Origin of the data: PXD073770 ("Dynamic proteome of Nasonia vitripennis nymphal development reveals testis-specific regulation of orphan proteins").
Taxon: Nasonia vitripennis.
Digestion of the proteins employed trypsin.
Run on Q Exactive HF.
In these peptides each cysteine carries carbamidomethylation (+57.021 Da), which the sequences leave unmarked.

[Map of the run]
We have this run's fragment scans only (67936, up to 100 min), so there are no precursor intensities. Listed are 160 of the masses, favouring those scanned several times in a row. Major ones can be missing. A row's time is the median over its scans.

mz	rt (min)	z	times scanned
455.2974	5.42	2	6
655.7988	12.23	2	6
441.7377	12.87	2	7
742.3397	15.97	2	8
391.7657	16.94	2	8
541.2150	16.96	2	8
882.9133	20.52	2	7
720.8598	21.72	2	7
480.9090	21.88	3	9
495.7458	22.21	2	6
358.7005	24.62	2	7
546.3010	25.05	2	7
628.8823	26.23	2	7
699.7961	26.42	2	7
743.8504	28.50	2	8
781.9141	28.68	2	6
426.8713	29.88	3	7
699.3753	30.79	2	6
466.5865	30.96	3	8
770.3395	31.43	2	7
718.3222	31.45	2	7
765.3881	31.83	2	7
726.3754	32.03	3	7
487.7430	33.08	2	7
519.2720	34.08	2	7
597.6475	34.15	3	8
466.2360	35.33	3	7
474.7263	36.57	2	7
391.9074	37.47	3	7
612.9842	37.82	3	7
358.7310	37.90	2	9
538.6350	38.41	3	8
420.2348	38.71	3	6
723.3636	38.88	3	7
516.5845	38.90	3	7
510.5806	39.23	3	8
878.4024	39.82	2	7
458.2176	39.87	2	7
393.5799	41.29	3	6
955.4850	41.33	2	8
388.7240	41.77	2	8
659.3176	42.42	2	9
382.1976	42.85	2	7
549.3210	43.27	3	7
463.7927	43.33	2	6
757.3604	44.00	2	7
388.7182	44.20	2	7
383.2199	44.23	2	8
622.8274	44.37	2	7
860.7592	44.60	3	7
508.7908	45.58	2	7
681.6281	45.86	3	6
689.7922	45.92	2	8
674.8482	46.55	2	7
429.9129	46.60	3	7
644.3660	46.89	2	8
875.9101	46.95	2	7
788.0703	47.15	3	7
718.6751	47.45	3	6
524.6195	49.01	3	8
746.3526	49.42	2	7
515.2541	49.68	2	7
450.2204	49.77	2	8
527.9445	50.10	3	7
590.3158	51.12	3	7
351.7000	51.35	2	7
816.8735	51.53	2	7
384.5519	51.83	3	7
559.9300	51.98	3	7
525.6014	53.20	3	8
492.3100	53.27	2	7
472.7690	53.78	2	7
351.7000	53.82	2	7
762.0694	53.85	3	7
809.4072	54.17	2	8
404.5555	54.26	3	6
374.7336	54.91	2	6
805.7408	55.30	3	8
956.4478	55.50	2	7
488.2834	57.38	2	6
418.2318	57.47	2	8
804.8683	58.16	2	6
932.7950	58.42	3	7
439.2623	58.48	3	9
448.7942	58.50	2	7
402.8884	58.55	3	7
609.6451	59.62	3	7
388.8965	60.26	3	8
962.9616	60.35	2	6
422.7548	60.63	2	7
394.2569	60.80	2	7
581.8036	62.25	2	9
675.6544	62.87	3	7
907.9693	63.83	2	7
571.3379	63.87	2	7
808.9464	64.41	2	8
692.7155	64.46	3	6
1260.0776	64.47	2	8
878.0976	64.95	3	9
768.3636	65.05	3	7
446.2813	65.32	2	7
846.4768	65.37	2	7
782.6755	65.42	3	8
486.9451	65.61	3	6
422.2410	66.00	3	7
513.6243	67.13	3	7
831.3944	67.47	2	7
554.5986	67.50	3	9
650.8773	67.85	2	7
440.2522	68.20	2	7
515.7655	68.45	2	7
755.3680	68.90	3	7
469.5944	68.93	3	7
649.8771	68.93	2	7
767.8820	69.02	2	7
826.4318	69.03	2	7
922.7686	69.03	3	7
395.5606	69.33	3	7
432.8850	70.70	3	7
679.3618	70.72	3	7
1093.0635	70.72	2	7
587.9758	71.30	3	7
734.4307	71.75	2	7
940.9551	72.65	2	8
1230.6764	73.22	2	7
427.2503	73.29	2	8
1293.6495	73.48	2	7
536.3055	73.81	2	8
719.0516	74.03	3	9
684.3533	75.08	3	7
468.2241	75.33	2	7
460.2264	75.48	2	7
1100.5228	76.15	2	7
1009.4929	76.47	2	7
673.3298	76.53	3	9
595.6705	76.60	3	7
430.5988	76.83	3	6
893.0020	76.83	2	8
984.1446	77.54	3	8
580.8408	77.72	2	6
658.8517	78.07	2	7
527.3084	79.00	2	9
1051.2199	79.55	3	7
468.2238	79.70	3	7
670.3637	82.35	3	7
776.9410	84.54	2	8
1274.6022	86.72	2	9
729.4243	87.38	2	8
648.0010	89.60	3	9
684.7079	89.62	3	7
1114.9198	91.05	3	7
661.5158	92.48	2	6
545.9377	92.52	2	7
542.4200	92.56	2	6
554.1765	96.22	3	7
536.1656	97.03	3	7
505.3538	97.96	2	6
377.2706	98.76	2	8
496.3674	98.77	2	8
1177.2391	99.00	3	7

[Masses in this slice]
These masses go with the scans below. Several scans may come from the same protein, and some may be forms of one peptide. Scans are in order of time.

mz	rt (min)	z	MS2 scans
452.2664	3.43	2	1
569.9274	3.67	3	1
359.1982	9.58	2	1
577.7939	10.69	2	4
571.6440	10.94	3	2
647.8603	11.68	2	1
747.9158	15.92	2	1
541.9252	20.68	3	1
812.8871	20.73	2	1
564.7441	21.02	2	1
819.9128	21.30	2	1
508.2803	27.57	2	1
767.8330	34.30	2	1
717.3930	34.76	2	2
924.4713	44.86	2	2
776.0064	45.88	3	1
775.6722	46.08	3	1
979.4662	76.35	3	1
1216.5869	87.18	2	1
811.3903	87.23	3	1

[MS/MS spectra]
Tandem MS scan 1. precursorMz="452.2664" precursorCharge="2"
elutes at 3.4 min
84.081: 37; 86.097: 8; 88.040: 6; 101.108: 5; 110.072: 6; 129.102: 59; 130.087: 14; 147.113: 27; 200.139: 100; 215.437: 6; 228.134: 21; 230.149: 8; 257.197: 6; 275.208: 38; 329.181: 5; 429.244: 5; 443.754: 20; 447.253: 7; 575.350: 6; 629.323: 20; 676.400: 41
Fragment annotation:
a2 200.14
y1-18 129.10
y6 676.40
y2 275.21
imm(K-17) 84.08
y1 147.11
b2 228.13
b6 629.32
precursor-17^2 443.75
y1-17 130.09
internal TK 230.15
imm(L/I) 86.10
y4 447.25
y2-18 257.20
imm(D) 88.04
y5 575.35
y4-18 429.24
b3 329.18
imm(K) 101.11
Shortlist: {"NITKGDKK": "99%"}
From: Histone H2B (100122693, K7IT51)

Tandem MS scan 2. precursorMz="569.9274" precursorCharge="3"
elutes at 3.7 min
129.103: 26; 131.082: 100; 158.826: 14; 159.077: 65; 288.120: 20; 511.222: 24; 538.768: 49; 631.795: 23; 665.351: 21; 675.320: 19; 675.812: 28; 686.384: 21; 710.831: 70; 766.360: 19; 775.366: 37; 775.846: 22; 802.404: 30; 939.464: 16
Fragment annotation:
a2 131.08
y12^2 710.83
b2 159.08
y8^2 538.77
y13^2 775.37
y6 802.40
y10^2 631.80
y5 665.35
b3 288.12
y11^2 675.32
y13-18^2 766.36
y7 939.46
Shortlist: {"SAEASADHHHHQQPR": "99%"}
From: Major facilitator superfamily (MFS) profile domain-containing protein (A0A7M7M7D7)

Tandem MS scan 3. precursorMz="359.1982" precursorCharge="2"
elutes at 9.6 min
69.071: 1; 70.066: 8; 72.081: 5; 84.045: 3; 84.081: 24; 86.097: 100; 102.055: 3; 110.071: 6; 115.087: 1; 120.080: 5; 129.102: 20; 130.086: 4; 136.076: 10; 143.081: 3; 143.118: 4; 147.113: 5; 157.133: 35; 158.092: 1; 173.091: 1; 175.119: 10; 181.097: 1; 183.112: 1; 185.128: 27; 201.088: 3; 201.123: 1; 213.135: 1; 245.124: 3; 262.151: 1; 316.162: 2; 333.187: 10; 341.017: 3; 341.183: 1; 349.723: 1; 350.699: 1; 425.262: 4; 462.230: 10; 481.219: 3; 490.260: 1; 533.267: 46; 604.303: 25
Fragment annotation:
imm(L/I) 86.10
y5 533.27
a2 157.13
b2 185.13
y6 604.30
y4 462.23
y3 333.19
y1 175.12
imm(E) 102.06
internal AE 201.09
internal AA 143.08
imm(E-18) 84.05
y2-17 245.12
y3-17 316.16
y2 262.15
internal AE-28 173.09
internal AA-28 115.09
y1-17 158.09
Shortlist: {"IAAEASR": "99%"}
From: Histone H2B (100122693, K7IT51)

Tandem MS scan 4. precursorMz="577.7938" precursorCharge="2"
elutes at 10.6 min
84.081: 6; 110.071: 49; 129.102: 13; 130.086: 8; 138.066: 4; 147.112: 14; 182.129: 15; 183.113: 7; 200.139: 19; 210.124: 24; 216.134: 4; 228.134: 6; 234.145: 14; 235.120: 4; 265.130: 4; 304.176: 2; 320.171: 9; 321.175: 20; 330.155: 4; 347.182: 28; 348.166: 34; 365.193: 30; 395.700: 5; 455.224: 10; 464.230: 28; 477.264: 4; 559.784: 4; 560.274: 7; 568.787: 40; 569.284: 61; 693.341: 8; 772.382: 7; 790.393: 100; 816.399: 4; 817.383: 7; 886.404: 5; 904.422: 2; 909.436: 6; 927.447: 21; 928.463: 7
Fragment annotation:
y8 790.39
precursor-17^2 569.28
imm(H) 110.07
precursor-18^2 568.79
b3-17 348.17
b3 365.19
b3-18 347.18
y9^2 464.23
b2-18 210.12
y9 927.45
y3 321.18
a2 200.14
y1 147.11
y2 234.15
y1-18 129.10
y9-18^2 455.22
y7 693.34
y1-17 130.09
y8-18 772.38
b8-17 817.38
imm(K-17) 84.08
b2 228.13
y9-18 909.44
y8^2 395.70
internal HP 235.12
b8-18 816.40
y5 477.26
y2-18 216.13
b9-17 904.42
Shortlist: {"QVHPDTGVSSK": "99%"}
From: Histone H2B (100122693, K7IT51)

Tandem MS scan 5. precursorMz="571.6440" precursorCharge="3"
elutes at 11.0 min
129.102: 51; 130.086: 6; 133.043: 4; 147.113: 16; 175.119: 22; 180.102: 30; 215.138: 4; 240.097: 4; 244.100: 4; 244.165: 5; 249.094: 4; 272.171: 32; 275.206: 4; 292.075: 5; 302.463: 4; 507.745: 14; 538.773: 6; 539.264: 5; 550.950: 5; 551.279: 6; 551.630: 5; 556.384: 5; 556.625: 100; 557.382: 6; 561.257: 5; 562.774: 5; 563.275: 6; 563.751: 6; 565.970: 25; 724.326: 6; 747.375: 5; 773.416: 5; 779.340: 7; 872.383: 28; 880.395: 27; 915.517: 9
Fragment annotation: -
Shortlist: no reliable match

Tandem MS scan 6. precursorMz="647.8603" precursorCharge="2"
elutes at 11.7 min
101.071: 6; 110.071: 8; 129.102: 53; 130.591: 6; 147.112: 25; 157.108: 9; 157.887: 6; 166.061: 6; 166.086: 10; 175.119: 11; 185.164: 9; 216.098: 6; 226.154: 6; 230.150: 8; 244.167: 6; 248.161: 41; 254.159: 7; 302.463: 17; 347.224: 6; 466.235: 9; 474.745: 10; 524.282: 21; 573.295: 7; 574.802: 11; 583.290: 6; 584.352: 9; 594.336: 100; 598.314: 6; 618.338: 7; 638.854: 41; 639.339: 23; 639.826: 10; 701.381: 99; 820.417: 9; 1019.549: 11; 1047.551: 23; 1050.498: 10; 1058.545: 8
Fragment annotation:
b5 594.34
y6 701.38
y1-18 129.10
precursor-18^2 638.85
y2 248.16
y1 147.11
b9 1047.55
precursor-17^2 639.34
b9^2 524.28
a9 1019.55
b10^2 574.80
b8^2 474.75
b8-17^2 466.24
b7 820.42
y2-18 230.15
b2 254.16
y3 347.22
imm(Q) 101.07
internal PK 226.15
Shortlist: {"RPKPDPEQVTK": "99%"}
From: J domain-containing protein (A0A7M7LUG8)

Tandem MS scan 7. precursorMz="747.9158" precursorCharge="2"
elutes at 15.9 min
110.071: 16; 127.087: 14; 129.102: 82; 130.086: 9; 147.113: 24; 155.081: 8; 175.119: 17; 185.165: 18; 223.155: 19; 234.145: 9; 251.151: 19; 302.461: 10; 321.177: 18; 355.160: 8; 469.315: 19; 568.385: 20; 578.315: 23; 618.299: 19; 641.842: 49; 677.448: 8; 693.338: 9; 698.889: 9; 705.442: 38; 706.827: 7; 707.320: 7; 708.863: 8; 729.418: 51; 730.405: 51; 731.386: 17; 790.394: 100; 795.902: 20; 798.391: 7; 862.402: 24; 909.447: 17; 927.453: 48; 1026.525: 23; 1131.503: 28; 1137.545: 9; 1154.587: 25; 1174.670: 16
Compared with scan 4, this peptide measures about 340.24 Da heavier. Recurring here: that scan's y1, y2, y3, y7, y8 and y9. Shifted by that mass: that scan's b2 to 568.39 (b5 here), b3 to 705.44 (b6 here).
Fragment annotation:
y8 790.39
y1-18 129.10
y12^2 641.84
y9 927.45
b6 705.44
y11 1154.59
y1 147.11
y6 578.32
y10 1026.53
b5 568.39
b4 469.32
y3 321.18
a2 185.17
y9-18 909.45
b11 1174.67
imm(H) 110.07
y11-17 1137.55
y2 234.15
y1-17 130.09
y7 693.34
a6 677.45
Shortlist: {"VLKQVHPDTGVSSK": "99%"}
From: Histone H2B (100122693, K7IT51)

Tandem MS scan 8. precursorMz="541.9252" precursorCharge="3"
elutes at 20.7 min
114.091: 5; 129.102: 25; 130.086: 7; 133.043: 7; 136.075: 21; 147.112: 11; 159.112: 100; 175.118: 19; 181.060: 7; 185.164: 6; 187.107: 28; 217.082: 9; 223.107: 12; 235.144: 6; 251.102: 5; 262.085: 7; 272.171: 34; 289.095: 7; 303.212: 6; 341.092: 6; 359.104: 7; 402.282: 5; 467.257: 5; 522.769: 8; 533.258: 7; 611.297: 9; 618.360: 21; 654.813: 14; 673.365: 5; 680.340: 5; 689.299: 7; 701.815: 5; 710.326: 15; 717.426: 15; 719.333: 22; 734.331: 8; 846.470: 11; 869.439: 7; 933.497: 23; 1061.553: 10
Fragment annotation:
a2 159.11
b2 187.11
y8 933.50
y12^2 719.33
y5 618.36
y1 175.12
y12-18^2 710.33
y6 717.43
y11^2 654.81
y7 846.47
y9 1061.55
internal ES 217.08
y10^2 611.30
y9-17^2 522.77
imm(C(cam)) 133.04
internal CQ 289.10
y2 303.21
y3 402.28
y8^2 467.26
Shortlist: {"SVESCQSEVSEVKR": "99%"}
From: Major facilitator superfamily (MFS) profile domain-containing protein (A0A7M7M7D7)

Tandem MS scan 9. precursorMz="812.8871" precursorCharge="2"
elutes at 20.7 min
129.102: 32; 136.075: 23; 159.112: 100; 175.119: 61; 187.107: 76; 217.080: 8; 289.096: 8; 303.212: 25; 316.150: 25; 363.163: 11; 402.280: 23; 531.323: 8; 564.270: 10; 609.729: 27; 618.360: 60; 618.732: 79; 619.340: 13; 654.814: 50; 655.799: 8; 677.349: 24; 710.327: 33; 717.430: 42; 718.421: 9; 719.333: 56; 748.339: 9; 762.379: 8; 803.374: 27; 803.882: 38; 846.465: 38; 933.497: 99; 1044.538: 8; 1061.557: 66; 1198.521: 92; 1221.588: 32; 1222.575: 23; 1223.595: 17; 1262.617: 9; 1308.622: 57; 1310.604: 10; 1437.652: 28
Fragment annotation:
a2 159.11
y8 933.50
b2 187.11
y9 1061.56
y1 175.12
y5 618.36
y11 1308.62
y12^2 719.33
y11^2 654.81
y6 717.43
y7 846.47
precursor-18^2 13C 803.88
y12-18^2 710.33
y10 1221.59
y12 1437.65
precursor-18^2 803.37
y2 303.21
b3 316.15
y3 402.28
y4 531.32
y9-17 1044.54
internal CQ 289.10
internal ES 217.08
Shortlist: {"SVESCQSEVSEVKR isolated at M+1": "99%"}
From: Major facilitator superfamily (MFS) profile domain-containing protein (A0A7M7M7D7)

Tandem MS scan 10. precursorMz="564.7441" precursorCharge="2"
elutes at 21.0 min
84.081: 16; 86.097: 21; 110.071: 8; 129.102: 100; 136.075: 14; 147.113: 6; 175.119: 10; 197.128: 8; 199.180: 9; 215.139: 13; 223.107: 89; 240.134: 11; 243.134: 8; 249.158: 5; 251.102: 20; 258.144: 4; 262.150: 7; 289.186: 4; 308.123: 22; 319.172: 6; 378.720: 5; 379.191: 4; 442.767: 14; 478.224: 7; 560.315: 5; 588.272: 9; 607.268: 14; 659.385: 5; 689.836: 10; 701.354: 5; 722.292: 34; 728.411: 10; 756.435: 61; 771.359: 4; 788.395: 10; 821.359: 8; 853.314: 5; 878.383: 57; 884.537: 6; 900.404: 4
Fragment annotation:
a2 223.11
y8 878.38
y6 722.29
b3 308.12
b2 251.10
y5 607.27
imm(Y) 136.08
y1 175.12
y7 821.36
y2 262.15
y4 478.22
Shortlist: {"SYGVDESESR": "99%"}
From: EF-hand domain-containing protein (A0A7M7G2D2)

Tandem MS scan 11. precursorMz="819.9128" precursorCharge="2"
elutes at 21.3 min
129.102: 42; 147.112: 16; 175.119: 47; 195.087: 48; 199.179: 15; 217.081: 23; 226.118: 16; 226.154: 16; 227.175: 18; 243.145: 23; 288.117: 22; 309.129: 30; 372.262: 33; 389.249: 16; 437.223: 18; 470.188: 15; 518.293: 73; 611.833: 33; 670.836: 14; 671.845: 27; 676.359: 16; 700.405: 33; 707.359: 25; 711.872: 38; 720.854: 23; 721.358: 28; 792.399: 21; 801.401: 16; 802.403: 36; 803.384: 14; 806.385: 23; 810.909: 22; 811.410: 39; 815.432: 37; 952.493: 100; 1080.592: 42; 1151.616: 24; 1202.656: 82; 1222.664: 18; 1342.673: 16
Fragment annotation: -
Shortlist: no confident match

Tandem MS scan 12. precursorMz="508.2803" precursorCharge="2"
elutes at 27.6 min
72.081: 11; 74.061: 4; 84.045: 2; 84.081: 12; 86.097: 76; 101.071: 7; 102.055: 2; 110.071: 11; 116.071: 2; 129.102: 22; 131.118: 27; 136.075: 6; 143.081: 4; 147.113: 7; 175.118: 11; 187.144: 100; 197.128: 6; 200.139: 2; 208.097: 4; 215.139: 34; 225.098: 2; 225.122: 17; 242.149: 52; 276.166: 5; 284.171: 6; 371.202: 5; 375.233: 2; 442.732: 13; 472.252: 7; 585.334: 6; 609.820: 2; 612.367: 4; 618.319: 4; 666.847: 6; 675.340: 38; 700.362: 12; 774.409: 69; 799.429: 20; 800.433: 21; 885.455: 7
Fragment annotation:
imm(L/I) 86.10
y7 774.41
b2 242.15
y6 675.34
b2-17 225.12
y8-18^2 442.73
imm(V) 72.08
y1 175.12
imm(Q) 101.07
y2 276.17
imm(T) 74.06
y5 618.32
imm(E) 102.06
imm(E-18) 84.05
y3 375.23
Shortlist: {"LQVGNEVTR": "99%"}
From: EF-hand domain-containing protein (A0A7M7G2D2)
Apparently also in the isolation window: TIVDITSHK, 2+, precursor 507.29. Ions: y1 147.11, b2 215.14, y2 284.17, y3 371.20, y4 472.25, y5 585.33, y6 700.36, y7 799.43

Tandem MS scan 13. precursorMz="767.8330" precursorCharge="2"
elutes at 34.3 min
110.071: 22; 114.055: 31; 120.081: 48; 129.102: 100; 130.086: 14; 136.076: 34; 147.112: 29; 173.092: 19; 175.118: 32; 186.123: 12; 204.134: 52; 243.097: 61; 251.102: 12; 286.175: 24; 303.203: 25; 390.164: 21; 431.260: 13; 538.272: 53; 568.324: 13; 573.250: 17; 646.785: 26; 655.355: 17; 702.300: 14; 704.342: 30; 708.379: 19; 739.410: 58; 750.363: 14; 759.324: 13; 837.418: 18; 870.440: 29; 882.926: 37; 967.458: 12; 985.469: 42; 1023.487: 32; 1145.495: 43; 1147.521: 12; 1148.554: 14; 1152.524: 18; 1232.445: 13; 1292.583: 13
Fragment annotation:
y1-18 129.10
b2 243.10
y2 204.13
imm(F) 120.08
y10 1145.50
y9 985.47
b1 114.06
y1 147.11
y8 870.44
y11^2 646.79
y3 303.20
y3-17 286.18
imm(H) 110.07
b3 390.16
y10^2 573.25
y6 655.36
y1-17 130.09
y12-18^2 702.30
y11 1292.58
precursor-17^2 759.32
y5 568.32
b10 1232.45
y4 431.26
y9-18 967.46
y2-18 186.12
Shortlist: {"(+42.01)-AEFCDTNSHQVGK": "99%"}
From: BTB domain-containing protein (A0A7M7HDC5)

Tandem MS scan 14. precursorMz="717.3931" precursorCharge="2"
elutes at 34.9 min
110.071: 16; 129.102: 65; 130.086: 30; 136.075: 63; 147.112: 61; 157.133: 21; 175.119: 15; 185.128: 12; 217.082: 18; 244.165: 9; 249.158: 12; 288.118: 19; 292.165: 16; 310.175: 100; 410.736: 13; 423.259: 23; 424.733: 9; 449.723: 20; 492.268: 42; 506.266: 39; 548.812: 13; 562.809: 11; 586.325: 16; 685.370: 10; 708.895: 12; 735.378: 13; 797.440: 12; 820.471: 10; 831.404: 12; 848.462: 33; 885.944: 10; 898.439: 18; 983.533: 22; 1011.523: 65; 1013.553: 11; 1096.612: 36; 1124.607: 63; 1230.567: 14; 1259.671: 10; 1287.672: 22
Fragment annotation:
y2 310.18
b8 1011.52
y1-18 129.10
imm(Y) 136.08
b9 1124.61
y1 147.11
b8^2 506.27
a9 1096.61
b7 848.46
y1-17 130.09
y3 423.26
b10 1287.67
a8 983.53
internal AI-28 157.13
internal ES 217.08
y4 586.33
y2-18 292.17
b6 735.38
internal AI 185.13
b9^2 562.81
a7 820.47
y10-18 1259.67
b7^2 424.73
Shortlist: {"RKESYAIYIYK": "99%"}
From: Histone H2B (100122693, K7IT51)

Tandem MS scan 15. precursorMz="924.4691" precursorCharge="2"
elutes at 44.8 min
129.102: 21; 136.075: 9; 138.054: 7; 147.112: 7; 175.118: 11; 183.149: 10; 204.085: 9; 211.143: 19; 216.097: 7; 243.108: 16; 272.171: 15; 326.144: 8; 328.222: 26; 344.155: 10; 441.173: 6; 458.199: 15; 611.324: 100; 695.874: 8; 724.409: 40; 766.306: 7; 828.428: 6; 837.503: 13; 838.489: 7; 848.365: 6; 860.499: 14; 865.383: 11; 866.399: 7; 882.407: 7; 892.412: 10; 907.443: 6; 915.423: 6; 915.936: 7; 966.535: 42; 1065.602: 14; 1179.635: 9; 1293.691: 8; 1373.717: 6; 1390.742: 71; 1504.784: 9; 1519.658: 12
Fragment annotation:
y5 611.32
y12 1390.74
y8 966.54
y6 724.41
internal LP 211.14
internal NQ 243.11
b4 458.20
y2 272.17
y9 1065.60
y1 175.12
b8-17 865.38
internal LP-28 183.15
b3 344.16
y13 1504.78
b3-18 326.14
y12^2 695.87
y11 1293.69
b2 216.10
b7-17 766.31
b8 882.41
b4-17 441.17
y12-17 1373.72
Shortlist: {"TNQNPNNVEILPNQPR": "99%"}
From: Hsp70 binding protein (100122338, A0A7M7IUG2)

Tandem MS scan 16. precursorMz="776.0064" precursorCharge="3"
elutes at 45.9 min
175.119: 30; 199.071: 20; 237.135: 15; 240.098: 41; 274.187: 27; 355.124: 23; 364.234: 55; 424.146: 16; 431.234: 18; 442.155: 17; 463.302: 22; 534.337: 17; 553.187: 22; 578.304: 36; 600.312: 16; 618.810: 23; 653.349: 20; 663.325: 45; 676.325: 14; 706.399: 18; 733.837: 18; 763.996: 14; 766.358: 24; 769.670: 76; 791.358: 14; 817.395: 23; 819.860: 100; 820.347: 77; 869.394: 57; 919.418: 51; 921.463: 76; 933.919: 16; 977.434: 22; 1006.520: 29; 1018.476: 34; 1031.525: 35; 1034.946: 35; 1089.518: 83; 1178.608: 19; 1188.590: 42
Fragment annotation:
y13^2 819.86
precursor-18^3 769.67
y14^2 869.39
b2-17 240.10
y4 578.30
y17^2 1034.95
y1 175.12
y7 1006.52
b3-17 355.12
y9^2 618.81
y16^2 977.43
y11^2 733.84
y3 431.23
y5 706.40
b4-17 442.16
y15^2 933.92
y12^2 791.36
y10^2 676.33
Shortlist: {"QQDSEVGDDDTEWNKFQQR isolated at M+1": "95%"}
From: J domain-containing protein (A0A7M7LUG8)

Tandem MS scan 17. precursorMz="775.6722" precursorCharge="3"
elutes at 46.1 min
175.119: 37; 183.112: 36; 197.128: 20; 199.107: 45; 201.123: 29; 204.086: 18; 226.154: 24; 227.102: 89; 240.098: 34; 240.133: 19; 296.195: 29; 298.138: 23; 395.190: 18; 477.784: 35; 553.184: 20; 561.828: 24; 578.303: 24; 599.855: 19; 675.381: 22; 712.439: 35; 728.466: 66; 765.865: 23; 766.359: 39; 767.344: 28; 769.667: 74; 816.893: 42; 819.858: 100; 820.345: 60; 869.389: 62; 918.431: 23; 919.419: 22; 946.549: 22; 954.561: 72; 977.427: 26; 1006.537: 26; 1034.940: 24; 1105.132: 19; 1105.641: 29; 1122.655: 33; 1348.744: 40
Fragment annotation:
y13^2 819.86
precursor-18^3 769.67
y14^2 869.39
y1 175.12
b2-17 240.10
y16^2 977.43
y4 578.30
y17^2 1034.94
Shortlist: {"QQDSEVGDDDTEWNKFQQR": "90%"}
From: J domain-containing protein (A0A7M7LUG8)

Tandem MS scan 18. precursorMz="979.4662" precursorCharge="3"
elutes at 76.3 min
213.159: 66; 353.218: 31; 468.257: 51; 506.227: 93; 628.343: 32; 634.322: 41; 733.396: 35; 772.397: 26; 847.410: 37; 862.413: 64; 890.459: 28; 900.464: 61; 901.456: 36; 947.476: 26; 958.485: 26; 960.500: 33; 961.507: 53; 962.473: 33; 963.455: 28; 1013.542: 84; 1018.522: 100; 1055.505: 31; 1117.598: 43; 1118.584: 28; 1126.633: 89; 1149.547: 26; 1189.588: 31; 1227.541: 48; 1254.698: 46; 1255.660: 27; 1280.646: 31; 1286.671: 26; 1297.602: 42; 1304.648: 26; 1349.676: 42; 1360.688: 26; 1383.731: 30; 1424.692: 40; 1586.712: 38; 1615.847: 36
Fragment annotation:
b12 1349.68
y21^2 1297.60
y12 1586.71
Shortlist: {"NVQPEQMPSPQLPTWQDCHELWSK isolated at M+1": "35%", "NVQPEQMPSPQ(+0.98)LPTWQDCHELWSK": "5%", "something else": "60%"}
From: Cyclin-dependent kinase 12 (A0A7M7PZH0), if the peptide is right

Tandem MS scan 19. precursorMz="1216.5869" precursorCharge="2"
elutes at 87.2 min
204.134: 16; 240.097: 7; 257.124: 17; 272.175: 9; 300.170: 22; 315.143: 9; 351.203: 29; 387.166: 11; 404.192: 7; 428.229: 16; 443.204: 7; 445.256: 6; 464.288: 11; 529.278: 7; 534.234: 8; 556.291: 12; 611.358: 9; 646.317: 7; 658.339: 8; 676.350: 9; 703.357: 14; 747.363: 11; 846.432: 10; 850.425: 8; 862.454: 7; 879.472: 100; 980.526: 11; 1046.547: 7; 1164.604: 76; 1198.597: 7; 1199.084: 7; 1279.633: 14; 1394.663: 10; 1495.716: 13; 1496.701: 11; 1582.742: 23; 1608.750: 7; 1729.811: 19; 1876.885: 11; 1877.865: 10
Fragment annotation:
y8 879.47
y11 1164.60
y3 351.20
y15 1582.74
b2 300.17
y16 1729.81
internal QQ 257.12
b3 428.23
y2 204.13
b5 703.36
y12 1279.63
y14 1495.72
b4 556.29
y4 464.29
y9 980.53
y17 1876.89
y13 1394.66
internal WQ 315.14
internal PGNFIF 676.35
a2 272.18
y5 611.36
b6 850.43
internal QQF 404.19
internal PGNFI 529.28
internal WQQ 443.20
y8-17 862.45
Shortlist: {"LWQQFFSTDDPSTPGNFIFGK": "99%"}
From: EF-hand domain-containing protein (A0A7M7G2D2)

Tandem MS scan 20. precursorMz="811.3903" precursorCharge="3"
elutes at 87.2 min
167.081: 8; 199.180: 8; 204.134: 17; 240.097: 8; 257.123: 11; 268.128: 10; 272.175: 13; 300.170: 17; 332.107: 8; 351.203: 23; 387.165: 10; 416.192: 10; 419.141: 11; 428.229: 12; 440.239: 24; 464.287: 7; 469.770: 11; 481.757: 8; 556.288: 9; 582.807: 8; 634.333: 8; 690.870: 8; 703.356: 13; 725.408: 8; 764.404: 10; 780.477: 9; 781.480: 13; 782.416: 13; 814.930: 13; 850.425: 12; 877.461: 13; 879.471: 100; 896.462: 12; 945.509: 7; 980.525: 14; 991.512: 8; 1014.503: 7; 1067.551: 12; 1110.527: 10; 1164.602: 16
Same neutral mass as scan 19, at another charge and at about the same time. The peaks in common include that scan's b5, b6, y2, y3, y4, y8, y9 and y11.
Fragment annotation:
y8 879.47
y8^2 440.24
y3 351.20
b2 300.17
y2 204.13
y11 1164.60
y9 980.53
b5 703.36
y7 782.42
a2 272.18
b6 850.43
y10 1067.55
b3 428.23
internal QQ 257.12
internal STDD 419.14
internal PGNF 416.19
b4 556.29
y9-18^2 481.76
y11^2 582.81
internal TDD 332.11
y4 464.29
Shortlist: {"LWQQFFSTDDPSTPGNFIFGK": "99%"}
From: EF-hand domain-containing protein (A0A7M7G2D2)

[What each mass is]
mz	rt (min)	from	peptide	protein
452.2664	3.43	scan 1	NITKGDKK	Histone H2B (K7IT51)
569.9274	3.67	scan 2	SAEASADHHHHQQPR	Major facilitator superfamily (MFS) profile domain-containing protein (A0A7M7M7D7)
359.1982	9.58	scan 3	IAAEASR	Histone H2B (K7IT51)
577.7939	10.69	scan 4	QVHPDTGVSSK	Histone H2B (K7IT51)
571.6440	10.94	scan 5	not assigned	-
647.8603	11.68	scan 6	RPKPDPEQVTK	J domain-containing protein (A0A7M7LUG8)
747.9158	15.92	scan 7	VLKQVHPDTGVSSK	Histone H2B (K7IT51)
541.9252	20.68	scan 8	SVESCQSEVSEVKR	Major facilitator superfamily (MFS) profile domain-containing protein (A0A7M7M7D7)
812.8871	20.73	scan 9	SVESCQSEVSEVKR isolated at M+1	Major facilitator superfamily (MFS) profile domain-containing protein (A0A7M7M7D7)
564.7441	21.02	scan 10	SYGVDESESR	EF-hand domain-containing protein (A0A7M7G2D2)
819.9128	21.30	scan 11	not assigned	-
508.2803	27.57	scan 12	LQVGNEVTR	EF-hand domain-containing protein (A0A7M7G2D2)
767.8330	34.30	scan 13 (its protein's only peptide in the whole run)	(+42.01)-AEFCDTNSHQVGK	BTB domain-containing protein (A0A7M7HDC5) (rests on one peptide)
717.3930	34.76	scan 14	RKESYAIYIYK	Histone H2B (K7IT51)
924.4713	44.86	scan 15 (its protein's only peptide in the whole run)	TNQNPNNVEILPNQPR	Hsp70 binding protein (A0A7M7IUG2) (rests on one peptide)
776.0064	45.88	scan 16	QQDSEVGDDDTEWNKFQQR isolated at M+1	J domain-containing protein (A0A7M7LUG8)
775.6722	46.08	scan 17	QQDSEVGDDDTEWNKFQQR	J domain-containing protein (A0A7M7LUG8)
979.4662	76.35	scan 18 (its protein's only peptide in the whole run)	NVQPEQMPSPQLPTWQDCHELWSK isolated at M+1 (only a guess)	Cyclin-dependent kinase 12 (A0A7M7PZH0), if the peptide is right (rests on one peptide)
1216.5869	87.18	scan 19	LWQQFFSTDDPSTPGNFIFGK	EF-hand domain-containing protein (A0A7M7G2D2)
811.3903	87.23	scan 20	LWQQFFSTDDPSTPGNFIFGK	EF-hand domain-containing protein (A0A7M7G2D2)

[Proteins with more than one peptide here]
- Scans 1, 3, 4, 7 and 14: 5 peptides of Histone H2B (100122693, K7IT51). These scans cover residues 19-26, 32-56 and 72-78 of its 124 residues.
- Scans 2, 8 and 9: 2 peptides of Major facilitator superfamily (MFS) profile domain-containing protein (A0A7M7M7D7). These scans cover residues 76-90 and 260-273 of its 877 residues.
- Scans 6, 16 and 17: 2 peptides of J domain-containing protein (A0A7M7LUG8). These scans cover residues 38-48 and 615-633 of its 772 residues.
- Scans 10, 12, 19 and 20: 3 peptides of EF-hand domain-containing protein (A0A7M7G2D2). These scans cover residues 131-140, 146-154 and 160-180 of its 183 residues.